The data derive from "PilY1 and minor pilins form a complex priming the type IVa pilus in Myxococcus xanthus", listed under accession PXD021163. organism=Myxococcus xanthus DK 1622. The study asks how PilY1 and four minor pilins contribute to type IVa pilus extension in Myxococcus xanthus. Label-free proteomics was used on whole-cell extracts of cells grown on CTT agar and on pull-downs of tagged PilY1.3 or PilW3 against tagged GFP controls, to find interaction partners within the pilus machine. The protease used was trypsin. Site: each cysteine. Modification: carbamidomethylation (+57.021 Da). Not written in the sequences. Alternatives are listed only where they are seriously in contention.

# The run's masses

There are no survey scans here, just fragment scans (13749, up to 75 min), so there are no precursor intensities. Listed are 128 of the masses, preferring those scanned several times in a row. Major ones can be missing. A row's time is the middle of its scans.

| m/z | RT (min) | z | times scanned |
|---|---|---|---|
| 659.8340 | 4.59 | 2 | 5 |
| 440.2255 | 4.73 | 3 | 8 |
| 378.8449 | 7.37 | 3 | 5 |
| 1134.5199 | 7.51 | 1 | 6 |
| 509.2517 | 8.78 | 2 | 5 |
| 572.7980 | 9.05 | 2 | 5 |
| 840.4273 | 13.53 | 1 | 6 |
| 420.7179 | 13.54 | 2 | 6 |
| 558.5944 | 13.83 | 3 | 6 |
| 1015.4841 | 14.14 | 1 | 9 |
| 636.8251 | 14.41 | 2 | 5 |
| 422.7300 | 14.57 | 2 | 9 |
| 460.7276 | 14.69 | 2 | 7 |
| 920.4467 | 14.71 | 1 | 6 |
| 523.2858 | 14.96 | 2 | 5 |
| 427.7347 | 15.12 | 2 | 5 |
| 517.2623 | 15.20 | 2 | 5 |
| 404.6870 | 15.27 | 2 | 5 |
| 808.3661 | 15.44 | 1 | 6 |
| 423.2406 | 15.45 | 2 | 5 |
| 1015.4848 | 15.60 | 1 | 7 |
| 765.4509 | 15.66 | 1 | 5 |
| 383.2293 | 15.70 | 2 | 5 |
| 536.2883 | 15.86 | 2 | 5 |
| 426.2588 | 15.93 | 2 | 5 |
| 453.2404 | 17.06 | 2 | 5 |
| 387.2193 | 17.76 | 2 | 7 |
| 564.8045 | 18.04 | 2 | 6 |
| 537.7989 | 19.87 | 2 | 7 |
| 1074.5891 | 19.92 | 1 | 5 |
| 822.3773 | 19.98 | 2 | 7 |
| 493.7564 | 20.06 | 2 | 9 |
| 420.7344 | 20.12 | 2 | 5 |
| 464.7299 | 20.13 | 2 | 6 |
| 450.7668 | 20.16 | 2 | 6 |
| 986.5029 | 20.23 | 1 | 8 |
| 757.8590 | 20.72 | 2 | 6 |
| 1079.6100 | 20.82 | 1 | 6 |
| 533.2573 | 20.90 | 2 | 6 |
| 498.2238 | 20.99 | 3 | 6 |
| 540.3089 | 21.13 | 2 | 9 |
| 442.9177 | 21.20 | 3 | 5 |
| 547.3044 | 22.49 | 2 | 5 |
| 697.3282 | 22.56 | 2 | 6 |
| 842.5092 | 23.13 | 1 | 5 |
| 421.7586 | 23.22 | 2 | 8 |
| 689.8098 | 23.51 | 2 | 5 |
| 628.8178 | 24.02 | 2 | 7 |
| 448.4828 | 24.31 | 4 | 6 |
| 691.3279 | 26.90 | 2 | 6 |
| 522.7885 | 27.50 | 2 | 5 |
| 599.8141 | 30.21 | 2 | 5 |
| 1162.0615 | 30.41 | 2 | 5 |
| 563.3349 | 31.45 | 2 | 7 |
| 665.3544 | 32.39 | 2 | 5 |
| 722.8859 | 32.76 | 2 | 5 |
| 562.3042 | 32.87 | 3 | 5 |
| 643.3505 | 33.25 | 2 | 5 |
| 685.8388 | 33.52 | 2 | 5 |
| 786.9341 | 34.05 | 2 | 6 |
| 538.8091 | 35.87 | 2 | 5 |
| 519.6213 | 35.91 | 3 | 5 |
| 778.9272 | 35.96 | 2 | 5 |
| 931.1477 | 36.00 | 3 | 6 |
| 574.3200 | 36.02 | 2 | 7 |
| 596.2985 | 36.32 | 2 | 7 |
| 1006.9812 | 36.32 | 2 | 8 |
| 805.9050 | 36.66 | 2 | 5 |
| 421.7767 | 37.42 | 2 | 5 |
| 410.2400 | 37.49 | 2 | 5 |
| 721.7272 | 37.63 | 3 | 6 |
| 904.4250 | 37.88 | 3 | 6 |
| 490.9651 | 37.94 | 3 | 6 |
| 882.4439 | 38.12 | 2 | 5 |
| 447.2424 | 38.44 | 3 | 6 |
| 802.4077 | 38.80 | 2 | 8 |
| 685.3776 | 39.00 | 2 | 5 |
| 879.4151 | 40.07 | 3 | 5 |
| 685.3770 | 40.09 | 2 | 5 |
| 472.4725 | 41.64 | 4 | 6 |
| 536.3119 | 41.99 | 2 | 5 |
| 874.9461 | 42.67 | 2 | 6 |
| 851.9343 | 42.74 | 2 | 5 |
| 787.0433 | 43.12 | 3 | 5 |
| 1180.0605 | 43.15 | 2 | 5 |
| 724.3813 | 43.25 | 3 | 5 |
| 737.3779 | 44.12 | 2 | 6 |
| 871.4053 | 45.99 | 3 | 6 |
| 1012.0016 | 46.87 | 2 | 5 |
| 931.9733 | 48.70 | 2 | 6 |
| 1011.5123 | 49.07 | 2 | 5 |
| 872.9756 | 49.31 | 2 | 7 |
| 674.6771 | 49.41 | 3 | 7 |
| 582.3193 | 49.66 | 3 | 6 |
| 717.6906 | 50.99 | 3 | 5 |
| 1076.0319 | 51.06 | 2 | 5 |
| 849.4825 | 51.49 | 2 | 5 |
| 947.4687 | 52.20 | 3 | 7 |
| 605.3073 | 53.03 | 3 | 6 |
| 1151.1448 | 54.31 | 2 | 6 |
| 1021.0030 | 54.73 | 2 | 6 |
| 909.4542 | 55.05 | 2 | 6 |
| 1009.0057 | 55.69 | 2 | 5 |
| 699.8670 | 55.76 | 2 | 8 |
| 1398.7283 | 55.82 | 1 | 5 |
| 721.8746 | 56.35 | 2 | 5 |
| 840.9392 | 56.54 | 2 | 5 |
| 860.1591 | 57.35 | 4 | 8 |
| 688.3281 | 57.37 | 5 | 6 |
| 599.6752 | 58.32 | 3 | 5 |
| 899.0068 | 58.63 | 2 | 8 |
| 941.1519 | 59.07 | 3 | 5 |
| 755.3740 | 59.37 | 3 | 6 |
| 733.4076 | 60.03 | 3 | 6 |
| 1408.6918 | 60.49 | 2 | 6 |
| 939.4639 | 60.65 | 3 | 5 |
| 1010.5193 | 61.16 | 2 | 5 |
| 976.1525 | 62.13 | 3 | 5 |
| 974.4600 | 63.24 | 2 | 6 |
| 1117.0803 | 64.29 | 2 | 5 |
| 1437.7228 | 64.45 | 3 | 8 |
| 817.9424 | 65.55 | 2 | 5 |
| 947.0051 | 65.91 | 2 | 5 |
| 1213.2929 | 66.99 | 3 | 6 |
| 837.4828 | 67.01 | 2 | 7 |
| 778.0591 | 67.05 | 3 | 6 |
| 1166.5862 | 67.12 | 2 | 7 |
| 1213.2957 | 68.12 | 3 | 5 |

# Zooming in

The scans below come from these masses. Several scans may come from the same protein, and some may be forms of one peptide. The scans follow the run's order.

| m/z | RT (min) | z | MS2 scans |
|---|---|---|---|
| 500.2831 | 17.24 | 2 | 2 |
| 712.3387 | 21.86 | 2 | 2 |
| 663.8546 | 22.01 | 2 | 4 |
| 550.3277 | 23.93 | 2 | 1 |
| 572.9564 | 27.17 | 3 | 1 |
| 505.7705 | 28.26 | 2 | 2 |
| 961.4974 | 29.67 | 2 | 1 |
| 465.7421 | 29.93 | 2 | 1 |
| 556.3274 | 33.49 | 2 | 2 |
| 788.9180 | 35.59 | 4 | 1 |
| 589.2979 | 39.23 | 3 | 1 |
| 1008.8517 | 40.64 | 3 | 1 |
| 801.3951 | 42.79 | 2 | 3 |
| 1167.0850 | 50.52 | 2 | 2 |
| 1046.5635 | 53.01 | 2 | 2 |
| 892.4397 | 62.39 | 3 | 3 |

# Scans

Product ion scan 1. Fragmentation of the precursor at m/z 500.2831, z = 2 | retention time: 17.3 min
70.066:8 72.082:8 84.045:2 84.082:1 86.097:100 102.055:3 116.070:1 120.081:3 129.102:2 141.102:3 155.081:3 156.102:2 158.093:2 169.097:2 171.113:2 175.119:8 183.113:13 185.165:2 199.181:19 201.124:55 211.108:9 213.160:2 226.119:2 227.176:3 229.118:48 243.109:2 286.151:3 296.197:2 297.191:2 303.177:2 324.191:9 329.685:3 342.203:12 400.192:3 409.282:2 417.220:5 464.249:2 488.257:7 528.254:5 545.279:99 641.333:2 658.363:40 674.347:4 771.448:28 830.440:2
Best candidate: EVLIGANQR
ID confidence: 0.99
Runners-up: none
Source protein: TonB-dependent receptor (MXAN_4746, Q1D365)
Peak identities:
| m/z | ion |
|---|---|
| 72.08 | immonium V |
| 84.05 | immonium E-H2O |
| 86.10 | immonium L/I |
| 102.06 | a1 |
| 158.09 | y1-NH3 |
| 171.11 | int IG |
| 175.12 | y1 |
| 185.17 | int VL-CO |
| 199.18 | int LI-CO |
| 201.12 | a2 |
| 211.11 | b2-H2O |
| 213.16 | int VL |
| 227.18 | int LI |
| 229.12 | b2 |
| 243.11 | int NQ |
| 286.15 | y2-NH3 |
| 303.18 | y2 |
| 324.19 | b3-H2O |
| 329.69 | y6++ |
| 342.20 | b3 |
| 400.19 | y3-NH3 |
| 417.22 | y3 |
| 488.26 | y4 |
| 528.25 | y5-NH3 |
| 545.28 | y5 |
| 641.33 | y6-NH3 |
| 658.36 | y6 |
| 771.45 | y7 |

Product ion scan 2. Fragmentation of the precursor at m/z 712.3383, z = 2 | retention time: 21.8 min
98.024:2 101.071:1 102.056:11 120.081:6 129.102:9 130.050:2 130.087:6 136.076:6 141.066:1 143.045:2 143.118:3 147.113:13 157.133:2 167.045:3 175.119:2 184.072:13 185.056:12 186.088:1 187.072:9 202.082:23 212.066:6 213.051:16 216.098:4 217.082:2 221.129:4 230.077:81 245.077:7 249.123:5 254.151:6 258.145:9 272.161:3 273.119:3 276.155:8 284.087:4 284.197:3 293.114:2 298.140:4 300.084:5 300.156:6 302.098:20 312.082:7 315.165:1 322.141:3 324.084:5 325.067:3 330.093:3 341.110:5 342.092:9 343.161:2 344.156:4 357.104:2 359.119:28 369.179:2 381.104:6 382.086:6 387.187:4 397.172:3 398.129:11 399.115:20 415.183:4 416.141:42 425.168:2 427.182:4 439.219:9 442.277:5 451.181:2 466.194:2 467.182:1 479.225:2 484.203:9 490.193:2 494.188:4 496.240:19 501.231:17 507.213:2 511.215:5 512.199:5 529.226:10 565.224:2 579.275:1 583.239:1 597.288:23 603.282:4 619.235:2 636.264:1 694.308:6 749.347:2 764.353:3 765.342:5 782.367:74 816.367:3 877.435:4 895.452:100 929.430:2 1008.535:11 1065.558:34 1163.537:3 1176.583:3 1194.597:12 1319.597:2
Best candidate: NDEGIIANTGYEK
ID confidence: 0.99
Runners-up: none
Source protein: TonB-dependent receptor (MXAN_4746, Q1D365)
Peak identities:
| m/z | ion |
|---|---|
| 102.06 | immonium E |
| 129.10 | y1-H2O |
| 130.09 | y1-NH3 |
| 136.08 | immonium Y |
| 147.11 | y1 |
| 186.09 | int AN |
| 187.07 | int EG |
| 202.08 | a2 |
| 212.07 | b2-H2O |
| 213.05 | b2-NH3 |
| 216.10 | int NT |
| 217.08 | int DE-CO |
| 230.08 | b2 |
| 245.08 | int DE |
| 258.15 | y2-H2O |
| 273.12 | int NTG |
| 276.16 | y2 |
| 284.09 | int DEG-H2O |
| 284.20 | int GII |
| 293.11 | int YE |
| 300.16 | int EGI |
| 302.10 | int DEG |
| 322.14 | int TGY |
| 341.11 | b3-H2O |
| 342.09 | b3-NH3 |
| 344.16 | int ANTG |
| 359.12 | b3 |
| 398.13 | b4-H2O |
| 399.12 | b4-NH3 |
| 415.18 | int DEGI |
| 416.14 | b4 |
| 439.22 | y3 |
| 451.18 | int TGYE |
| 496.24 | y4 |
| 501.23 | a5 |
| 511.22 | b5-H2O |
| 512.20 | b5-NH3 |
| 529.23 | b5 |
| 579.28 | y5-H2O |
| 597.29 | y5 |
| 694.31 | y6-NH3 |
| 764.35 | y7-H2O |
| 765.34 | y7-NH3 |
| 782.37 | y7 |
| 877.44 | y8-H2O |
| 895.45 | y8 |
| 1008.54 | y9 |
| 1065.56 | y10 |
| 1176.58 | y11-H2O |
| 1194.60 | y11 |

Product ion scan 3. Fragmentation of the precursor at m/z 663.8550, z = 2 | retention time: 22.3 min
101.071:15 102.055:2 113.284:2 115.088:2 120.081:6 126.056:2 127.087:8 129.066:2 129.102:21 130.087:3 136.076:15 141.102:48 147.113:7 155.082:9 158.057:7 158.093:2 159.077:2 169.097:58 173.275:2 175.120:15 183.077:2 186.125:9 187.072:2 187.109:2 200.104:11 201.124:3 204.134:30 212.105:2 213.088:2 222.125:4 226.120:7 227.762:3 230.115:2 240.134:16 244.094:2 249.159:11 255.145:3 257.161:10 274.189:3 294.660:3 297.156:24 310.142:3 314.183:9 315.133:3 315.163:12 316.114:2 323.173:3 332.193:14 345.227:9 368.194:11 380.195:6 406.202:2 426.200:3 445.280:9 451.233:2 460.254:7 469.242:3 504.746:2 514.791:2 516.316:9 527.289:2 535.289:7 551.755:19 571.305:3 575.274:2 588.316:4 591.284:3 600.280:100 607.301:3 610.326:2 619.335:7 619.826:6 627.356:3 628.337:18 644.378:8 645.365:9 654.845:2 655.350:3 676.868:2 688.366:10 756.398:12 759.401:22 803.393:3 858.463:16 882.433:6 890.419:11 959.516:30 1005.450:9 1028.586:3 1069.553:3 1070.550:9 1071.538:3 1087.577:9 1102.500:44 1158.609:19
Best candidate: APAQTVDQALQGK
ID confidence: 0.99
Runners-up: none
Source protein: TonB-dependent receptor (MXAN_4746, Q1D365)
Peak identities:
| m/z | ion |
|---|---|
| 101.07 | immonium Q |
| 129.10 | y1-H2O |
| 130.09 | y1-NH3 |
| 141.10 | a2 |
| 147.11 | y1 |
| 169.10 | b2 |
| 186.13 | y2-H2O |
| 187.11 | y2-NH3 |
| 200.10 | int AQ |
| 201.12 | int TV |
| 204.13 | y2 |
| 212.11 | int QT-H2O |
| 222.13 | b3-H2O |
| 230.12 | int QT |
| 240.13 | b3 |
| 244.09 | int DQ |
| 297.16 | int PAQ |
| 314.18 | y3-H2O |
| 315.13 | int DQA |
| 315.16 | y3-NH3 |
| 332.19 | y3 |
| 368.19 | b4 |
| 445.28 | y4 |
| 451.23 | b5-H2O |
| 469.24 | b5 |
| 516.32 | y5 |
| 535.29 | y10-H2O++ |
| 619.34 | y12-H2O++ |
| 619.83 | y12-NH3++ |
| 628.34 | y12++ |
| 644.38 | y6 |
| 654.85 | parent-H2O++ |
| 655.35 | parent-H2O++ isotope |
| 759.40 | y7 |
| 858.46 | y8 |
| 882.43 | b9 |
| 959.52 | y9 |
| 1070.55 | y10-NH3 |
| 1087.58 | y10 |
| 1158.61 | y11 |

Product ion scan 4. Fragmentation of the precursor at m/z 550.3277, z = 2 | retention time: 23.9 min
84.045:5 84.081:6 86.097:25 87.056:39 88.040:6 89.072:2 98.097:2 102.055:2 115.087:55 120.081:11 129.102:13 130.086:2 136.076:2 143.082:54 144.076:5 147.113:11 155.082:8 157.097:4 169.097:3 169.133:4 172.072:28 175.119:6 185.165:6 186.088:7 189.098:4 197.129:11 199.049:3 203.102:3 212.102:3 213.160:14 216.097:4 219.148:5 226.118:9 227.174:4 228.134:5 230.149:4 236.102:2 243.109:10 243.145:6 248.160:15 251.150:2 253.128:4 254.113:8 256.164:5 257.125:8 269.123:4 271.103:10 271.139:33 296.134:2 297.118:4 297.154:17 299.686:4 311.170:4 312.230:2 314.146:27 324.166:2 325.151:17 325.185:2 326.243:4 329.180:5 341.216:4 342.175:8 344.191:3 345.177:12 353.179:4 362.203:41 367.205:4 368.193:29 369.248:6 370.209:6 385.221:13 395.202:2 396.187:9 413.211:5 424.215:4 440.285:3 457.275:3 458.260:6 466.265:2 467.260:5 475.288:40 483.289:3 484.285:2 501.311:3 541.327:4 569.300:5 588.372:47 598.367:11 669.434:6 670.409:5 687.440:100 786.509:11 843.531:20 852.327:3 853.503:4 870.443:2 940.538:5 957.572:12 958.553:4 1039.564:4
Best candidate: AANGVVIINTK
ID confidence: 0.99
Runners-up: none
Source protein: TonB-dependent receptor (MXAN_4746, Q1D365)
Peak identities:
| m/z | ion |
|---|---|
| 84.08 | immonium K-NH3 |
| 86.10 | immonium L/I |
| 87.06 | immonium N |
| 115.09 | a2 |
| 129.10 | y1-H2O |
| 130.09 | y1-NH3 |
| 143.08 | b2 |
| 144.08 | int NG-CO |
| 147.11 | y1 |
| 157.10 | int GV |
| 172.07 | int NG |
| 185.17 | int VI-CO |
| 186.09 | int AN |
| 213.16 | int VI |
| 216.10 | int NT |
| 227.17 | int II |
| 228.13 | int IN |
| 230.15 | y2-H2O |
| 243.11 | int ANG |
| 248.16 | y2 |
| 256.16 | int GVV |
| 257.13 | b3 |
| 271.14 | int NGV |
| 296.13 | b4-H2O |
| 297.12 | b4-NH3 |
| 311.17 | int INT-H2O |
| 312.23 | int VVI |
| 314.15 | b4 |
| 326.24 | int VII |
| 329.18 | int INT |
| 341.22 | int IIN |
| 342.18 | int ANGV |
| 344.19 | y3-H2O |
| 345.18 | y3-NH3 |
| 362.20 | y3 |
| 369.25 | int GVVI |
| 370.21 | int NGVV |
| 385.22 | a5 |
| 395.20 | b5-H2O |
| 396.19 | b5-NH3 |
| 413.21 | b5 |
| 440.29 | int VIIN |
| 457.28 | y4-H2O |
| 458.26 | y4-NH3 |
| 475.29 | y4 |
| 541.33 | parent-H2O++ |
| 588.37 | y5 |
| 669.43 | y6-H2O |
| 670.41 | y6-NH3 |
| 687.44 | y6 |
| 786.51 | y7 |
| 843.53 | y8 |
| 940.54 | y9-NH3 |
| 957.57 | y9 |

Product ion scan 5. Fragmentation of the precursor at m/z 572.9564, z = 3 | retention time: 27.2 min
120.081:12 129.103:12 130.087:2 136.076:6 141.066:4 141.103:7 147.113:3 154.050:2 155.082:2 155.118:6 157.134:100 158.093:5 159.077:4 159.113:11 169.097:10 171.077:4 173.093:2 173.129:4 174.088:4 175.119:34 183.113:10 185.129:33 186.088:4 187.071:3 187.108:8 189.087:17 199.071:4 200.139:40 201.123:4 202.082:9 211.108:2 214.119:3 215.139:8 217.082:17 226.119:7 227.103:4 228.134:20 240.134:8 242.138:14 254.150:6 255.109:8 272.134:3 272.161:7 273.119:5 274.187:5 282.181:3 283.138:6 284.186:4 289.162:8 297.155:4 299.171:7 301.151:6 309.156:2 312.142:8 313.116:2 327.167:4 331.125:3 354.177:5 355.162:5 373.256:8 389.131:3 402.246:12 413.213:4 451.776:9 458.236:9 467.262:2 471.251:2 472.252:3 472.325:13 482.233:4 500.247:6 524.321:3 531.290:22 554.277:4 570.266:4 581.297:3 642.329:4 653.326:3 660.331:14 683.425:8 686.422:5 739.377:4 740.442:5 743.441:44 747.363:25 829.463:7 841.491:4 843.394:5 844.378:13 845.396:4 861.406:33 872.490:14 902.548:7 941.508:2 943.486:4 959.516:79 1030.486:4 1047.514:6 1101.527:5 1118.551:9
Best candidate: NLANSVASVNSEEINR
ID confidence: 0.99
Runners-up: none
Source protein: TonB-dependent receptor (MXAN_4746, Q1D365)
Peak identities:
| m/z | ion |
|---|---|
| 158.09 | y1-NH3 |
| 175.12 | y1 |
| 200.14 | a2 |
| 211.11 | b2-NH3 |
| 228.13 | b2 |
| 255.11 | int ANS-H2O |
| 272.13 | y2-NH3 |
| 273.12 | int ANS |
| 283.14 | int NSV-H2O |
| 289.16 | y2 |
| 299.17 | b3 |
| 301.15 | int NSV |
| 313.12 | int NSE-H2O |
| 331.13 | int NSE |
| 402.25 | y3 |
| 413.21 | b4 |
| 472.25 | a5 |
| 482.23 | b5-H2O |
| 500.25 | b5 |
| 531.29 | y4 |
| 653.33 | b7-NH3 |
| 660.33 | y5 |
| 739.38 | b8-H2O |
| 747.36 | y6 |
| 843.39 | y7-H2O |
| 844.38 | y7-NH3 |
| 861.41 | y7 |
| 1030.49 | y9-NH3 |
| 1047.51 | y9 |
| 1101.53 | y10-NH3 |
| 1118.55 | y10 |

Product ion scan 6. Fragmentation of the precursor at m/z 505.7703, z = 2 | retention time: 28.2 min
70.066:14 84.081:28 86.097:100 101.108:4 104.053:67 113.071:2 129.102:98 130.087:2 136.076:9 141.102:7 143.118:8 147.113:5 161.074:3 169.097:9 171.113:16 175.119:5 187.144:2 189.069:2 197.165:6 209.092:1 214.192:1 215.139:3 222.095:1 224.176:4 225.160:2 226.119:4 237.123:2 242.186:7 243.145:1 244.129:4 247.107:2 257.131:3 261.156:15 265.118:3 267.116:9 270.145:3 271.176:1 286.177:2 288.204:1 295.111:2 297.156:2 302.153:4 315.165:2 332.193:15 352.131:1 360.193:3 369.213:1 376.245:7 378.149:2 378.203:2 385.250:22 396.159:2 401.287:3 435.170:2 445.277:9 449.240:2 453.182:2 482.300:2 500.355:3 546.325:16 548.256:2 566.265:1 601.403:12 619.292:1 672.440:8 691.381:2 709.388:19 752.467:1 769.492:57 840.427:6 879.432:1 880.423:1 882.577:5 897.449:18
Best candidate: LGMYTLANK
ID confidence: 0.98
Runners-up: none
Source protein: TonB-dependent receptor (MXAN_4746, Q1D365)
Peak identities:
| m/z | ion |
|---|---|
| 84.08 | immonium K-NH3 |
| 86.10 | immonium L/I |
| 101.11 | immonium K |
| 104.05 | immonium M |
| 129.10 | y1-H2O |
| 130.09 | y1-NH3 |
| 136.08 | immonium Y |
| 143.12 | a2 |
| 147.11 | y1 |
| 161.07 | int GM-CO |
| 171.11 | b2 |
| 187.14 | int TL-CO |
| 189.07 | int GM |
| 215.14 | int TL |
| 237.12 | int YT-CO |
| 243.15 | y2-H2O |
| 244.13 | y2-NH3 |
| 247.11 | int YT-H2O |
| 261.16 | y2 |
| 265.12 | int YT |
| 267.12 | int MY-CO |
| 286.18 | int TLA |
| 295.11 | int MY |
| 302.15 | b3 |
| 315.17 | y3-NH3 |
| 332.19 | y3 |
| 352.13 | int GMY |
| 360.19 | int YTL-H2O |
| 378.15 | int MYT-H2O |
| 378.20 | int YTL |
| 396.16 | int MYT |
| 445.28 | y4 |
| 449.24 | int YTLA |
| 453.18 | int GMYT |
| 546.33 | y5 |
| 548.26 | b5-H2O |
| 566.27 | b5 |
| 691.38 | y6-H2O |
| 709.39 | y6 |
| 840.43 | y7 |
| 879.43 | y8-H2O |
| 880.42 | y8-NH3 |
| 897.45 | y8 |

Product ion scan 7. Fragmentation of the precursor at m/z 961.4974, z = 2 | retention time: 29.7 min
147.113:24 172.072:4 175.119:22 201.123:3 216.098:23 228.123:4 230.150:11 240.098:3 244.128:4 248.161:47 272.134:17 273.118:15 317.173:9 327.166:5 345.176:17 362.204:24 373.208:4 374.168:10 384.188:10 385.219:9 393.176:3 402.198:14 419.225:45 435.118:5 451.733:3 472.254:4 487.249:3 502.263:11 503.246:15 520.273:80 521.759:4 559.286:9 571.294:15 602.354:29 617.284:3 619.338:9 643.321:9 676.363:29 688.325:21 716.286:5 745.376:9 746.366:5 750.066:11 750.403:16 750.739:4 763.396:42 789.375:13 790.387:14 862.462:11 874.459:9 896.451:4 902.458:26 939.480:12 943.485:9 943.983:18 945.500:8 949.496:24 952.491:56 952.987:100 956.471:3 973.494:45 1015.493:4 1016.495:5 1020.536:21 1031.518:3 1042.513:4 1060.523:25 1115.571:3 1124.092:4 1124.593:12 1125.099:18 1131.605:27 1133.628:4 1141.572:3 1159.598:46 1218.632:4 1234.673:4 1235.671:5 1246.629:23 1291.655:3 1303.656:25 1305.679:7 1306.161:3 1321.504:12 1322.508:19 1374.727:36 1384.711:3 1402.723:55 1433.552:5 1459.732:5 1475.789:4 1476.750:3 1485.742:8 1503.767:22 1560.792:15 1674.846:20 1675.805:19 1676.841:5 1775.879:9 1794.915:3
Best candidate: RDLSSETLASVSGVTGNTK
ID confidence: 0.99
Runners-up: none
Source protein: TonB-dependent receptor (MXAN_4746, Q1D365)
Peak identities:
| m/z | ion |
|---|---|
| 147.11 | y1 |
| 172.07 | int GN |
| 201.12 | int LS |
| 216.10 | int NT |
| 230.15 | y2-H2O |
| 244.13 | int VSG |
| 248.16 | y2 |
| 272.13 | b2 |
| 273.12 | int TGN |
| 345.18 | y3-NH3 |
| 362.20 | y3 |
| 373.21 | int TLAS |
| 374.17 | int TGNT |
| 385.22 | b3 |
| 402.20 | y4-NH3 |
| 419.23 | y4 |
| 472.25 | b4 |
| 487.25 | b9++ |
| 502.26 | y5-H2O |
| 503.25 | y5-NH3 |
| 520.27 | y5 |
| 521.76 | b10-H2O++ |
| 559.29 | b5 |
| 571.29 | b11-H2O++ |
| 619.34 | y6 |
| 643.32 | b13-H2O++ |
| 676.36 | y7 |
| 688.33 | b6 |
| 745.38 | y8-H2O |
| 746.37 | y8-NH3 |
| 763.40 | y8 |
| 789.38 | b7 |
| 862.46 | y9 |
| 874.46 | a8 |
| 902.46 | b8 |
| 945.50 | a9 |
| 949.50 | y10 |
| 952.49 | parent-H2O++ |
| 952.99 | parent-NH3++ |
| 956.47 | b9-NH3 |
| 973.49 | b9 |
| 1020.54 | y11 |
| 1042.51 | b10-H2O |
| 1060.52 | b10 |
| 1131.61 | a11 |
| 1133.63 | y12 |
| 1141.57 | b11-H2O |
| 1159.60 | b11 |
| 1218.63 | a12 |
| 1234.67 | y13 |
| 1235.67 | y13 isotope |
| 1246.63 | b12 |
| 1303.66 | b13 |
| 1374.73 | a14 |
| 1384.71 | b14-H2O |
| 1402.72 | b14 |
| 1485.74 | b15-H2O |
| 1503.77 | b15 |
| 1560.79 | b16 |
| 1674.85 | b17 |
| 1775.88 | b18 |

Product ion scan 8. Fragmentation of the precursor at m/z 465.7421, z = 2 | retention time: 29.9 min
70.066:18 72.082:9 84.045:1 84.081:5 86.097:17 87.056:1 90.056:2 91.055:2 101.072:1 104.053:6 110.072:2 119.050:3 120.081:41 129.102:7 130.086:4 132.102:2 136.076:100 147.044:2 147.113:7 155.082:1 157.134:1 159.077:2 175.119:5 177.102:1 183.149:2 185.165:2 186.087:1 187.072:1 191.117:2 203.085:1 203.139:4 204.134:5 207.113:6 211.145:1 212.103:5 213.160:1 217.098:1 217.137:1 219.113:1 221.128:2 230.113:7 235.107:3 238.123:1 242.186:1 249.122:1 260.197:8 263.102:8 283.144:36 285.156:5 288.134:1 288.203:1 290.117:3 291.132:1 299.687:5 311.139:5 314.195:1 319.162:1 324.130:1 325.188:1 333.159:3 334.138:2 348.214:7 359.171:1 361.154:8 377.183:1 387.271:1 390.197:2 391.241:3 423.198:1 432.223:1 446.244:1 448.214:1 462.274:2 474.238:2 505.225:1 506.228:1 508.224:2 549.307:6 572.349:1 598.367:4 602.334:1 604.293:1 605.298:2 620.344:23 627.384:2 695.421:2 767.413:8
Best candidate: YFASAMIK
ID confidence: 0.99
Runners-up: none
Source protein: TonB-dependent receptor (MXAN_4746, Q1D365)
Peak identities:
| m/z | ion |
|---|---|
| 84.08 | immonium K-NH3 |
| 86.10 | immonium L/I |
| 104.05 | immonium M |
| 120.08 | immonium F |
| 129.10 | y1-H2O |
| 130.09 | y1-NH3 |
| 136.08 | immonium Y |
| 147.11 | y1 |
| 159.08 | int AS |
| 191.12 | int FA-CO |
| 203.09 | int AM |
| 212.10 | int ASA-H2O |
| 219.11 | int FA |
| 230.11 | int ASA |
| 242.19 | y2-H2O |
| 260.20 | y2 |
| 283.14 | a2 |
| 290.12 | int SAM |
| 311.14 | b2 |
| 361.15 | int ASAM |
| 377.18 | int FASA |
| 391.24 | y3 |
| 462.27 | y4 |
| 549.31 | y5 |
| 602.33 | y6-H2O |
| 620.34 | y6 |
| 767.41 | y7 |

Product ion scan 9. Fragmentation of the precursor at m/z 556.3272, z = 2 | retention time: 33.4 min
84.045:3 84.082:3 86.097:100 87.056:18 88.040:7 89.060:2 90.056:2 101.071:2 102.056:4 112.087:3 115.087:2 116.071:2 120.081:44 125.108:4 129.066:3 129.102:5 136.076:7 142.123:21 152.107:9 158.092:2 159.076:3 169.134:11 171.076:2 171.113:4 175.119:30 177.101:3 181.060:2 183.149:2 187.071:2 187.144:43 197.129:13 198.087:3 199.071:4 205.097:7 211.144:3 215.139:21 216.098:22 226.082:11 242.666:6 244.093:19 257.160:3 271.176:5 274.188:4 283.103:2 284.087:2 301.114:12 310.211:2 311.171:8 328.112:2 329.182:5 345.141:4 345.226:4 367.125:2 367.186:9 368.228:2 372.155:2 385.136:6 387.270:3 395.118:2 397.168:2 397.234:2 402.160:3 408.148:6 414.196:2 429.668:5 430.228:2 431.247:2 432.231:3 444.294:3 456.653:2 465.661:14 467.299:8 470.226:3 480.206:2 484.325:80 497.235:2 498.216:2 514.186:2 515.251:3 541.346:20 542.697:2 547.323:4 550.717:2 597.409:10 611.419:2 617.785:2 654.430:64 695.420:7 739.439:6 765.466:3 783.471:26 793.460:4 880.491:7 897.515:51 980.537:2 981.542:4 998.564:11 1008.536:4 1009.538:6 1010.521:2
Best candidate: LTNEGLPLVR
ID confidence: 0.99
Runners-up: none
Source protein: TonB-dependent receptor (MXAN_4746, Q1D365)
Peak identities:
| m/z | ion |
|---|---|
| 84.05 | immonium E-H2O |
| 86.10 | immonium L/I |
| 87.06 | immonium N |
| 102.06 | immonium E |
| 112.09 | immonium R-NH3 |
| 158.09 | y1-NH3 |
| 159.08 | int EG-CO |
| 171.11 | int GL |
| 175.12 | y1 |
| 183.15 | int LP-CO |
| 187.07 | int EG |
| 187.14 | a2 |
| 197.13 | b2-H2O |
| 198.09 | int TN-H2O |
| 211.14 | int LP |
| 215.14 | b2 |
| 216.10 | int TN |
| 226.08 | int NE-H2O |
| 244.09 | int NE |
| 257.16 | y2-NH3 |
| 274.19 | y2 |
| 283.10 | int NEG-H2O |
| 301.11 | int NEG |
| 310.21 | int PLV |
| 311.17 | b3-H2O |
| 329.18 | b3 |
| 345.14 | int TNE |
| 387.27 | y3 |
| 402.16 | int TNEG |
| 414.20 | int NEGL |
| 467.30 | y4-NH3 |
| 484.33 | y4 |
| 497.24 | b5-H2O |
| 498.22 | b5-NH3 |
| 515.25 | b5 |
| 547.32 | parent-H2O++ |
| 597.41 | y5 |
| 654.43 | y6 |
| 765.47 | y7-H2O |
| 783.47 | y7 |
| 880.49 | y8-NH3 |
| 897.52 | y8 |
| 981.54 | y9-NH3 |
| 998.56 | y9 |

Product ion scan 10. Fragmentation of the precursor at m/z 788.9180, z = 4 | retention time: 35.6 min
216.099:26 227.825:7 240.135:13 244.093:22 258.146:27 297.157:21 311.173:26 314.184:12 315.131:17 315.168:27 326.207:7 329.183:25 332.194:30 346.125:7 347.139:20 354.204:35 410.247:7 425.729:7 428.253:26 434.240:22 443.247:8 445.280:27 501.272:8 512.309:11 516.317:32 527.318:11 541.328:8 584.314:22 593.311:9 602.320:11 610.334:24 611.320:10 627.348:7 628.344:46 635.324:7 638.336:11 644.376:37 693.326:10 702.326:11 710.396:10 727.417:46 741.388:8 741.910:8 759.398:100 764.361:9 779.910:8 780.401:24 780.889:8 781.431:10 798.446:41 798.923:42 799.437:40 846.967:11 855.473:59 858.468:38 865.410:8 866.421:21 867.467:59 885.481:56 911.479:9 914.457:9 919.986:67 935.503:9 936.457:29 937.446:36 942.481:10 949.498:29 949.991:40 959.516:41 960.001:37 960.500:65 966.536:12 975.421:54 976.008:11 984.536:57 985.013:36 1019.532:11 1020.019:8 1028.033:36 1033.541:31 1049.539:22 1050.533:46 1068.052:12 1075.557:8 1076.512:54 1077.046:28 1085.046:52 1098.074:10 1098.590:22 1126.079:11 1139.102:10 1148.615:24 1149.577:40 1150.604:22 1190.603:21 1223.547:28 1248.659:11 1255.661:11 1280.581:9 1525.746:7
Compared with scan 3, this peptide measures about 1825.95 Da heavier. Shared peaks include that scan's y3, y4, y5, y6, y7, y8 and y9.
Best candidate: KNLANSVASVNSEEINRAPAQTVDQALQGK
ID confidence: 0.90
Runners-up: none
Source protein: TonB-dependent receptor (MXAN_4746, Q1D365)
Peak identities:
| m/z | ion |
|---|---|
| 216.10 | int DQ-CO |
| 240.14 | int APA |
| 244.09 | int DQ |
| 258.15 | int SVA |
| 297.16 | int PAQ |
| 311.17 | int QTV-H2O |
| 314.18 | y3-H2O |
| 315.13 | int DQA |
| 315.17 | y3-NH3 |
| 329.18 | int QTV |
| 332.19 | y3 |
| 346.13 | int SEE |
| 410.25 | b4-NH3 |
| 428.25 | y4-NH3 |
| 434.24 | b9-H2O++ |
| 443.25 | b9++ |
| 445.28 | y4 |
| 516.32 | y5 |
| 584.31 | b12-H2O++ |
| 593.31 | b12++ |
| 610.33 | b6-H2O |
| 611.32 | b6-NH3 |
| 627.35 | y6-NH3 |
| 628.34 | b6 |
| 644.38 | y6 |
| 710.40 | b7-NH3 |
| 727.42 | b7 |
| 741.39 | y7-H2O |
| 741.91 | y14++ |
| 759.40 | y7 |
| 781.43 | b8-NH3 |
| 798.45 | b8 |
| 798.92 | y15++ |
| 846.97 | y16-NH3++ |
| 855.47 | y16++ |
| 858.47 | y8 |
| 867.47 | b9-H2O |
| 885.48 | b9 |
| 911.48 | y17-NH3++ |
| 919.99 | y17++ |
| 942.48 | y9-NH3 |
| 949.50 | b18++ |
| 949.99 | b18++ isotope |
| 959.52 | y9 |
| 966.54 | b10-H2O |
| 976.01 | y18-NH3++ |
| 984.54 | b10 |
| 1019.53 | y19-NH3++ |
| 1028.03 | y19++ |
| 1033.54 | b20++ |
| 1085.05 | y20++ |
| 1098.59 | b11 |
| 1126.08 | y21-NH3++ |
| 1139.10 | b22-H2O++ |
| 1255.66 | y12 |

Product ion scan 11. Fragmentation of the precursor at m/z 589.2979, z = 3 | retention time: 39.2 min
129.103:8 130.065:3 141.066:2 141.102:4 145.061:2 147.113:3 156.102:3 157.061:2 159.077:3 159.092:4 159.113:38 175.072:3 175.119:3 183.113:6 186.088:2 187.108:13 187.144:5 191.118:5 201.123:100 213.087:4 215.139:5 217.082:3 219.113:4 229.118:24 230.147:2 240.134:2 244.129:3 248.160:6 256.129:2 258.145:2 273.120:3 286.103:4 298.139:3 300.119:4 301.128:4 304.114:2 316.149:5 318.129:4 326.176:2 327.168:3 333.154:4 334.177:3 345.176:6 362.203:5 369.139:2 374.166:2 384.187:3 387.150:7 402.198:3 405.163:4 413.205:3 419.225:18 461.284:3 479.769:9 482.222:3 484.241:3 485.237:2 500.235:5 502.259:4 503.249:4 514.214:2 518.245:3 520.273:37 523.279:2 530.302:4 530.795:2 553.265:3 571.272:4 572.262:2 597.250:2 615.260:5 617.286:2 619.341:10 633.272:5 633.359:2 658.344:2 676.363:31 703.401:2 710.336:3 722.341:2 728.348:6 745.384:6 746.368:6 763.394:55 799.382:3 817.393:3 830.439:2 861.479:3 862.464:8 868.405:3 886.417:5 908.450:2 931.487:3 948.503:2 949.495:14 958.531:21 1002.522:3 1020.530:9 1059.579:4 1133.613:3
Compared with scan 7, this peptide measures about 156.11 Da lighter. Shared peaks include scan 7's y5, y6, y7, y8, y9, y10, y11 and y12. Moved by the same mass: that scan's b4 to 316.15 (b3 here), b7 to 633.27 (b6 here), b9 to 817.39 (b8 here).
Best candidate: DLSSETLASVSGVTGNTK
ID confidence: 0.99
Runners-up: none
Source protein: TonB-dependent receptor (MXAN_4746, Q1D365)
Peak identities:
| m/z | ion |
|---|---|
| 129.10 | y1-H2O |
| 141.07 | int AS-H2O |
| 145.06 | int SG |
| 147.11 | y1 |
| 157.06 | int SS-H2O |
| 159.08 | int AS |
| 159.11 | int SV-CO |
| 175.07 | int SS |
| 187.11 | int SV |
| 187.14 | int TL-CO |
| 201.12 | a2 |
| 215.14 | int TL |
| 217.08 | int SE |
| 229.12 | b2 |
| 230.15 | y2-H2O |
| 240.13 | int ASV-H2O |
| 244.13 | int VSG |
| 248.16 | y2 |
| 258.15 | int ASV |
| 273.12 | int TGN |
| 286.10 | int SSE-H2O |
| 298.14 | b3-H2O |
| 300.12 | int SET-H2O |
| 304.11 | int SSE |
| 316.15 | b3 |
| 318.13 | int SET |
| 345.18 | y3-NH3 |
| 362.20 | y3 |
| 374.17 | int TGNT |
| 402.20 | y4-NH3 |
| 405.16 | int SSET |
| 419.23 | y4 |
| 502.26 | y5-H2O |
| 503.25 | y5-NH3 |
| 514.21 | b5-H2O |
| 520.27 | y5 |
| 615.26 | b6-H2O |
| 619.34 | y6 |
| 633.27 | b6 |
| 676.36 | y7 |
| 728.35 | b7-H2O |
| 745.38 | y8-H2O |
| 763.39 | y8 |
| 799.38 | b8-H2O |
| 817.39 | b8 |
| 862.46 | y9 |
| 886.42 | b9-H2O |
| 931.49 | y10-H2O |
| 949.50 | y10 |
| 1002.52 | y11-H2O |
| 1020.53 | y11 |
| 1133.61 | y12 |

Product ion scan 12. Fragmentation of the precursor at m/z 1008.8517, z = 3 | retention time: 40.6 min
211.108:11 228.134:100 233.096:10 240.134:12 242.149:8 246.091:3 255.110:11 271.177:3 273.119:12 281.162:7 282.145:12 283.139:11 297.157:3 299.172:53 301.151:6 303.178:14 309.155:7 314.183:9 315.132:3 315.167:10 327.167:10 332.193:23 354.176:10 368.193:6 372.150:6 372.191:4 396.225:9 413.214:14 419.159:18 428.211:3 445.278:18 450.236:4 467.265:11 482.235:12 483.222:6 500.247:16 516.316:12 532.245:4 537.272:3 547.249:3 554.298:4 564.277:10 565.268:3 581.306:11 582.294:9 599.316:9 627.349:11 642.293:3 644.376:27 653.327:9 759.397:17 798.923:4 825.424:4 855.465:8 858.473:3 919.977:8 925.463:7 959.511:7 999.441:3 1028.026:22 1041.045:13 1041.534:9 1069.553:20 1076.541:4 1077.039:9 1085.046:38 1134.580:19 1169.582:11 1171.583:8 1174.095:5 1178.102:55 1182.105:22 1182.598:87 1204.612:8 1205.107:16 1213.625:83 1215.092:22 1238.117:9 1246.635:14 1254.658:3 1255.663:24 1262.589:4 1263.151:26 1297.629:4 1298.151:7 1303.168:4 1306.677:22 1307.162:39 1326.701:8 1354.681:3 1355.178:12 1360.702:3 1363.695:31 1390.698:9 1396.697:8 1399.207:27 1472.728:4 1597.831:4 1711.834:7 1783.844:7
Against scan 10, the neutral mass is about 128.11 Da lighter. The peaks in common include that scan's y8, y9, y12, y15++, y16++, y17++, y19++ and y20++. Moved by the same mass: that scan's b6 to 500.25 (b5 here), b7 to 599.32 (b6 here).
Best candidate: NLANSVASVNSEEINRAPAQTVDQALQGK
ID confidence: 0.99
Runners-up: none
Source protein: TonB-dependent receptor (MXAN_4746, Q1D365)
Peak identities:
| m/z | ion |
|---|---|
| 211.11 | b2-NH3 |
| 228.13 | b2 |
| 240.13 | int APA |
| 242.15 | int LQ |
| 255.11 | int ANS-H2O |
| 271.18 | a3 |
| 273.12 | int ANS |
| 281.16 | b3-H2O |
| 282.15 | b3-NH3 |
| 283.14 | int NSV-H2O |
| 297.16 | int PAQ |
| 299.17 | b3 |
| 301.15 | int NSV |
| 314.18 | y3-H2O |
| 315.13 | int DQA |
| 315.17 | y3-NH3 |
| 332.19 | y3 |
| 368.19 | int APAQ |
| 372.19 | int ANSV |
| 413.21 | b4 |
| 428.21 | int DQAL |
| 445.28 | y4 |
| 482.24 | b5-H2O |
| 483.22 | b5-NH3 |
| 500.25 | b5 |
| 516.32 | y5 |
| 581.31 | b6-H2O |
| 582.29 | b6-NH3 |
| 599.32 | b6 |
| 627.35 | y6-NH3 |
| 644.38 | y6 |
| 653.33 | b7-NH3 |
| 759.40 | y7 |
| 798.92 | y15++ |
| 855.47 | y16++ |
| 858.47 | y8 |
| 919.98 | y17++ |
| 925.46 | b18-NH3++ |
| 959.51 | y9 |
| 1028.03 | y19++ |
| 1069.55 | y10-H2O |
| 1076.54 | y20-NH3++ |
| 1077.04 | y20-NH3++ isotope |
| 1085.05 | y20++ |
| 1134.58 | y21++ |
| 1169.58 | y22-NH3++ |
| 1178.10 | y22++ |
| 1204.61 | y23-H2O++ |
| 1205.11 | y23-NH3++ |
| 1213.63 | y23++ |
| 1255.66 | y12 |
| 1263.15 | y24++ |
| 1298.15 | y25-NH3++ |
| 1306.68 | y25++ |
| 1326.70 | y13 |
| 1354.68 | y26-H2O++ |
| 1355.18 | y26-NH3++ |
| 1363.70 | y26++ |
| 1390.70 | y27-NH3++ |
| 1399.21 | y27++ |

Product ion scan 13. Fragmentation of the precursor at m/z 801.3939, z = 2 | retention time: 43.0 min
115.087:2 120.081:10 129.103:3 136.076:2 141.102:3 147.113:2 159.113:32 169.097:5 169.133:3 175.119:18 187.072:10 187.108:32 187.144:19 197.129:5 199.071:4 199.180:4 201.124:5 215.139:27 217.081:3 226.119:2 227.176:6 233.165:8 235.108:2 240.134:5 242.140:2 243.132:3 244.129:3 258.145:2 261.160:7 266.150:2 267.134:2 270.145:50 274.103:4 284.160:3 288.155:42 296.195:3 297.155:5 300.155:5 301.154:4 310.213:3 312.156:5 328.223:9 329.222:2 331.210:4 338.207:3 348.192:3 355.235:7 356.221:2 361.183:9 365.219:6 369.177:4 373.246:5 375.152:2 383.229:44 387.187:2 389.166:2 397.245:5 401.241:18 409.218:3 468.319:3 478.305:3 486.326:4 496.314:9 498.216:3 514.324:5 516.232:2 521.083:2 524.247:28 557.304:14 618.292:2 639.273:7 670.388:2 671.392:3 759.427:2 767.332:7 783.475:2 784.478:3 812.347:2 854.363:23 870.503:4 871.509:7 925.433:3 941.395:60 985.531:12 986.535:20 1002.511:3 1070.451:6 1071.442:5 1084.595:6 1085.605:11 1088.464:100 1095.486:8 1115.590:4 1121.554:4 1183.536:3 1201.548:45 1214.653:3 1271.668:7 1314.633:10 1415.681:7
Best candidate: SVTLLFSSQDYGER
ID confidence: 0.99
Runners-up: none
Source protein: TonB-dependent receptor (MXAN_4746, Q1D365)
Peak identities:
| m/z | ion |
|---|---|
| 120.08 | immonium F |
| 136.08 | immonium Y |
| 159.11 | a2 |
| 169.10 | b2-H2O |
| 175.12 | y1 |
| 187.07 | int GE |
| 187.11 | b2 |
| 187.14 | int TL-CO |
| 197.13 | int TL-H2O |
| 199.18 | int LL-CO |
| 201.12 | int VT |
| 215.14 | int TL |
| 227.18 | int LL |
| 233.17 | int LF-CO |
| 235.11 | int FS |
| 261.16 | int LF |
| 270.15 | b3-H2O |
| 288.16 | b3 |
| 310.21 | int TLL-H2O |
| 328.22 | int TLL |
| 348.19 | int LFS |
| 361.18 | y3 |
| 373.25 | a4 |
| 383.23 | b4-H2O |
| 401.24 | b4 |
| 486.33 | a5 |
| 496.31 | b5-H2O |
| 514.32 | b5 |
| 524.25 | y4 |
| 639.27 | y5 |
| 767.33 | y6 |
| 854.36 | y7 |
| 941.40 | y8 |
| 1070.45 | y9-H2O |
| 1071.44 | y9-NH3 |
| 1088.46 | y9 |
| 1183.54 | y10-H2O |
| 1201.55 | y10 |
| 1314.63 | y11 |
| 1415.68 | y12 |

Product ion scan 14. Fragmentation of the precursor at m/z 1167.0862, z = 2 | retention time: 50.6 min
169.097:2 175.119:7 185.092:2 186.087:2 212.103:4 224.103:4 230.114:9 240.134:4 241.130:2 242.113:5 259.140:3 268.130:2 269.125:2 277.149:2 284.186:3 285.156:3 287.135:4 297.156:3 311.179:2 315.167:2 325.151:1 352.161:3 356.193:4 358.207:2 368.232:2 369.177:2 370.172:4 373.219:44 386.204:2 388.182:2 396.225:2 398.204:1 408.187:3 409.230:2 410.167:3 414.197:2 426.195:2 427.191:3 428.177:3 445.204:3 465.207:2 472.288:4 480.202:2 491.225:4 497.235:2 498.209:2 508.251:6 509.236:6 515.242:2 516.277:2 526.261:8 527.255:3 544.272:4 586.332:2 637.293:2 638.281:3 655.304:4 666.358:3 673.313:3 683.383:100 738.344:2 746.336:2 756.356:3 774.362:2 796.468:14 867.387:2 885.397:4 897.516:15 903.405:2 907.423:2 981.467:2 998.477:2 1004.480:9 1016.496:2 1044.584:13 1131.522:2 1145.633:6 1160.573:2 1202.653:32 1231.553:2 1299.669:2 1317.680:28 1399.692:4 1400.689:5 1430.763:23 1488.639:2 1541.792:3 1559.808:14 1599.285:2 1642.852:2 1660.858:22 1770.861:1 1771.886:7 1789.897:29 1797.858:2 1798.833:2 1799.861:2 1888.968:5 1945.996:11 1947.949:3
Best candidate: GTTQGVETELDGTFTLPNVPTR
ID confidence: 0.99
Runners-up: none
Source protein: TonB-dependent receptor (MXAN_4746, Q1D365)
Peak identities:
| m/z | ion |
|---|---|
| 175.12 | y1 |
| 186.09 | int QG |
| 212.10 | int PN |
| 230.11 | int TQ |
| 242.11 | b3-H2O |
| 259.14 | y2-NH3 |
| 269.13 | int TQG-H2O |
| 285.16 | int QGV |
| 287.14 | int TQG |
| 356.19 | y3-NH3 |
| 370.17 | b4-H2O |
| 373.22 | y3 |
| 386.20 | int TQGV |
| 388.18 | b4 |
| 414.20 | int QGVE |
| 427.19 | b5-H2O |
| 428.18 | b5-NH3 |
| 445.20 | b5 |
| 472.29 | y4 |
| 516.28 | a6 |
| 526.26 | b6-H2O |
| 544.27 | b6 |
| 586.33 | y5 |
| 655.30 | b7-H2O |
| 666.36 | y6-NH3 |
| 673.31 | b7 |
| 683.38 | y6 |
| 756.36 | b8-H2O |
| 774.36 | b8 |
| 796.47 | y7 |
| 885.40 | b9-H2O |
| 897.52 | y8 |
| 903.41 | b9 |
| 998.48 | b10-H2O |
| 1016.50 | b10 |
| 1044.58 | y9 |
| 1131.52 | b11 |
| 1145.63 | y10 |
| 1202.65 | y11 |
| 1299.67 | y12-H2O |
| 1317.68 | y12 |
| 1430.76 | y13 |
| 1541.79 | y14-H2O |
| 1559.81 | y14 |
| 1642.85 | y15-H2O |
| 1660.86 | y15 |
| 1771.89 | y16-H2O |
| 1789.90 | y16 |
| 1888.97 | y17 |
| 1946.00 | y18 |

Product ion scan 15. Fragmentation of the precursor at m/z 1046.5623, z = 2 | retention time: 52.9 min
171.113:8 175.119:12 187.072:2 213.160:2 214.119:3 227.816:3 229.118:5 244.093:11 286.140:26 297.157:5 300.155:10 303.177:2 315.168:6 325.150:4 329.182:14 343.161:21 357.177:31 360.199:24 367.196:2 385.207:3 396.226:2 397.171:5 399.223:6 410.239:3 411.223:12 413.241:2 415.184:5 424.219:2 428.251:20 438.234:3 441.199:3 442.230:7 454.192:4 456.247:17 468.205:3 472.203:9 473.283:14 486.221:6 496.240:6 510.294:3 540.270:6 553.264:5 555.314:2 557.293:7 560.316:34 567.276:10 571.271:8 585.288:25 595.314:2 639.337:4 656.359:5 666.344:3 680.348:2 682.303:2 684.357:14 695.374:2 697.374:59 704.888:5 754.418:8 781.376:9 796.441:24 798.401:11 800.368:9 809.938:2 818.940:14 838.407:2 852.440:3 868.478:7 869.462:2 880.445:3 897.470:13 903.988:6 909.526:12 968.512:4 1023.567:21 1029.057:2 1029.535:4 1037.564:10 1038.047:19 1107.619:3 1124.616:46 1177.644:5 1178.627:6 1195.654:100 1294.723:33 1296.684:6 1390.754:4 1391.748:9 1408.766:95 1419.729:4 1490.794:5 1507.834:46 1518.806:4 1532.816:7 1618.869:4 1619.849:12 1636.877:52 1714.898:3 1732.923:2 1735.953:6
Best candidate: LGDAVEVNVATNLVHSLGQR
ID confidence: 0.99
Runners-up: none
Source protein: TonB-dependent receptor (MXAN_4746, Q1D365)
Peak identities:
| m/z | ion |
|---|---|
| 171.11 | b2 |
| 175.12 | y1 |
| 187.07 | int DA |
| 213.16 | int LV |
| 214.12 | int VN |
| 229.12 | int VE |
| 244.09 | int GDA |
| 286.14 | b3 |
| 300.16 | int AVE |
| 303.18 | y2 |
| 325.15 | int EVN-H2O |
| 329.18 | a4 |
| 343.16 | int EVN |
| 357.18 | b4 |
| 360.20 | y3 |
| 399.22 | int AVEV |
| 415.18 | int DAVE |
| 428.25 | a5 |
| 438.23 | b5-H2O |
| 442.23 | int VEVN |
| 456.25 | b5 |
| 473.28 | y4 |
| 557.29 | a6 |
| 560.32 | y5 |
| 567.28 | b6-H2O |
| 585.29 | b6 |
| 656.36 | a7 |
| 666.34 | b7-H2O |
| 680.35 | y6-NH3 |
| 684.36 | b7 |
| 697.37 | y6 |
| 704.89 | y13++ |
| 754.42 | y14++ |
| 781.38 | b8-NH3 |
| 796.44 | y7 |
| 798.40 | b8 |
| 809.94 | y15-H2O++ |
| 818.94 | y15++ |
| 868.48 | y16++ |
| 880.45 | b9-NH3 |
| 897.47 | b9 |
| 903.99 | y17++ |
| 909.53 | y8 |
| 968.51 | b10 |
| 1023.57 | y9 |
| 1037.56 | parent-H2O++ |
| 1038.05 | parent-NH3++ |
| 1124.62 | y10 |
| 1177.64 | y11-H2O |
| 1178.63 | y11-NH3 |
| 1195.65 | y11 |
| 1294.72 | y12 |
| 1296.68 | b13 |
| 1390.75 | y13-H2O |
| 1391.75 | y13-NH3 |
| 1408.77 | y13 |
| 1507.83 | y14 |
| 1532.82 | b15 |
| 1618.87 | y15-H2O |
| 1619.85 | b16 |
| 1636.88 | y15 |
| 1714.90 | b17-H2O |
| 1732.92 | b17 |
| 1735.95 | y16 |

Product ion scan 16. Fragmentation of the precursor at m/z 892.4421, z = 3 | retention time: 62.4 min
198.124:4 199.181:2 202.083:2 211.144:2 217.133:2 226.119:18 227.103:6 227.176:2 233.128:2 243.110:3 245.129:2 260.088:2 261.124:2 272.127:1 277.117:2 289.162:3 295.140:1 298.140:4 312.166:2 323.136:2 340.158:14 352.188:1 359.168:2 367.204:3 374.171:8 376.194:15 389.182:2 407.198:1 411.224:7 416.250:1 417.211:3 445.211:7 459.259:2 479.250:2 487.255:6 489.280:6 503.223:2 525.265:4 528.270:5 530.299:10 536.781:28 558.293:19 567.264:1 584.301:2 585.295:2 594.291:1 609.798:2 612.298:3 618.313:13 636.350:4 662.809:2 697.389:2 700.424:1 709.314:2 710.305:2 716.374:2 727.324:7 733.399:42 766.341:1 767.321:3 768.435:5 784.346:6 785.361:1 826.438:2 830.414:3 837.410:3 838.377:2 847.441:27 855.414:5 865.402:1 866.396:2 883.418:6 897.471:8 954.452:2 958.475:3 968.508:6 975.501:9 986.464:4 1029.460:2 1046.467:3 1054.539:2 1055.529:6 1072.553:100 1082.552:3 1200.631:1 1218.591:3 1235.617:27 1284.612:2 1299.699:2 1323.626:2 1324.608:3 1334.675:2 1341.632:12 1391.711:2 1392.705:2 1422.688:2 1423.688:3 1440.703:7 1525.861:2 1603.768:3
Best candidate: APEFLPLEANSDGVYPQNPFLSNR
ID confidence: 0.99
Runners-up: none
Source protein: TonB-dependent receptor (MXAN_4746, Q1D365)
Peak identities:
| m/z | ion |
|---|---|
| 198.12 | int PQ-CO |
| 202.08 | int NS |
| 211.14 | int LP |
| 217.13 | int PF-CO |
| 226.12 | int PQ |
| 227.10 | int PE |
| 233.13 | int YP-CO |
| 243.11 | int QN |
| 245.13 | int PF |
| 260.09 | int SDG |
| 261.12 | int YP |
| 277.12 | int EF |
| 289.16 | y2 |
| 298.14 | b3 |
| 359.17 | y3-NH3 |
| 367.20 | y6++ |
| 374.17 | int PEF |
| 376.19 | y3 |
| 389.18 | int YPQ |
| 411.22 | int PLEA |
| 417.21 | a4 |
| 445.21 | b4 |
| 479.25 | y8-H2O++ |
| 487.26 | int PEFL |
| 489.28 | y4 |
| 503.22 | int YPQN |
| 525.27 | int PLEAN |
| 528.27 | y9-NH3++ |
| 530.30 | a5 |
| 536.78 | y9++ |
| 558.29 | b5 |
| 609.80 | y10-NH3++ |
| 612.30 | int PLEANS |
| 618.31 | y10++ |
| 636.35 | y5 |
| 697.39 | int PEFLPL |
| 716.37 | y6-NH3 |
| 733.40 | y6 |
| 768.44 | b7 |
| 830.41 | y7-NH3 |
| 847.44 | y7 |
| 897.47 | b8 |
| 954.45 | y17++ |
| 958.48 | y8-NH3 |
| 968.51 | b9 |
| 975.50 | y8 |
| 1054.54 | y9-H2O |
| 1055.53 | y9-NH3 |
| 1072.55 | y9 |
| 1082.55 | b10 |
| 1218.59 | y10-NH3 |
| 1235.62 | y10 |
| 1284.61 | b12 |
| 1323.63 | b13-H2O |
| 1324.61 | b13-NH3 |
| 1334.68 | y11 |
| 1341.63 | b13 |
| 1391.71 | y12 |
| 1392.71 | y12 isotope |
| 1422.69 | b14-H2O |
| 1423.69 | b14-NH3 |
| 1440.70 | b14 |
| 1603.77 | b15 |

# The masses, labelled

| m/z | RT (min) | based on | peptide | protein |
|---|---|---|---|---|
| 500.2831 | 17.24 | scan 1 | EVLIGANQR | TonB-dependent receptor (Q1D365) |
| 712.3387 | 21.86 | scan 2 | NDEGIIANTGYEK | TonB-dependent receptor (Q1D365) |
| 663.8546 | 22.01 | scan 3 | APAQTVDQALQGK | TonB-dependent receptor (Q1D365) |
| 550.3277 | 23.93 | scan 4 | AANGVVIINTK | TonB-dependent receptor (Q1D365) |
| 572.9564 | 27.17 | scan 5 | NLANSVASVNSEEINR | TonB-dependent receptor (Q1D365) |
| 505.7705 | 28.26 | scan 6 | LGMYTLANK | TonB-dependent receptor (Q1D365) |
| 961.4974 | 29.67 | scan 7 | RDLSSETLASVSGVTGNTK | TonB-dependent receptor (Q1D365) |
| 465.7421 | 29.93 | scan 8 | YFASAMIK | TonB-dependent receptor (Q1D365) |
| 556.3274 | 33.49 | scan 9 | LTNEGLPLVR | TonB-dependent receptor (Q1D365) |
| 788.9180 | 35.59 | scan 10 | KNLANSVASVNSEEINRAPAQTVDQALQGK | TonB-dependent receptor (Q1D365) |
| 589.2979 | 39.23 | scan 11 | DLSSETLASVSGVTGNTK | TonB-dependent receptor (Q1D365) |
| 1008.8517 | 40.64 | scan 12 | NLANSVASVNSEEINRAPAQTVDQALQGK | TonB-dependent receptor (Q1D365) |
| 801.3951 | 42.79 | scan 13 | SVTLLFSSQDYGER | TonB-dependent receptor (Q1D365) |
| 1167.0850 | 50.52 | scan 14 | GTTQGVETELDGTFTLPNVPTR | TonB-dependent receptor (Q1D365) |
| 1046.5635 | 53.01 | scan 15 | LGDAVEVNVATNLVHSLGQR | TonB-dependent receptor (Q1D365) |
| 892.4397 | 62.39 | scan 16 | APEFLPLEANSDGVYPQNPFLSNR | TonB-dependent receptor (Q1D365) |

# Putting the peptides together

- Scans 1, 2, 3, 4, 5, 6, 7, 8, 9, 10, 11, 12, 13, 14, 15 and 16: 16 peptides of TonB-dependent receptor (MXAN_4746, Q1D365). These scans cover residues 14-23, 28-72, 98-127, 228-238, 253-261, 301-340, 351-370 and 389-412 of its 956 residues.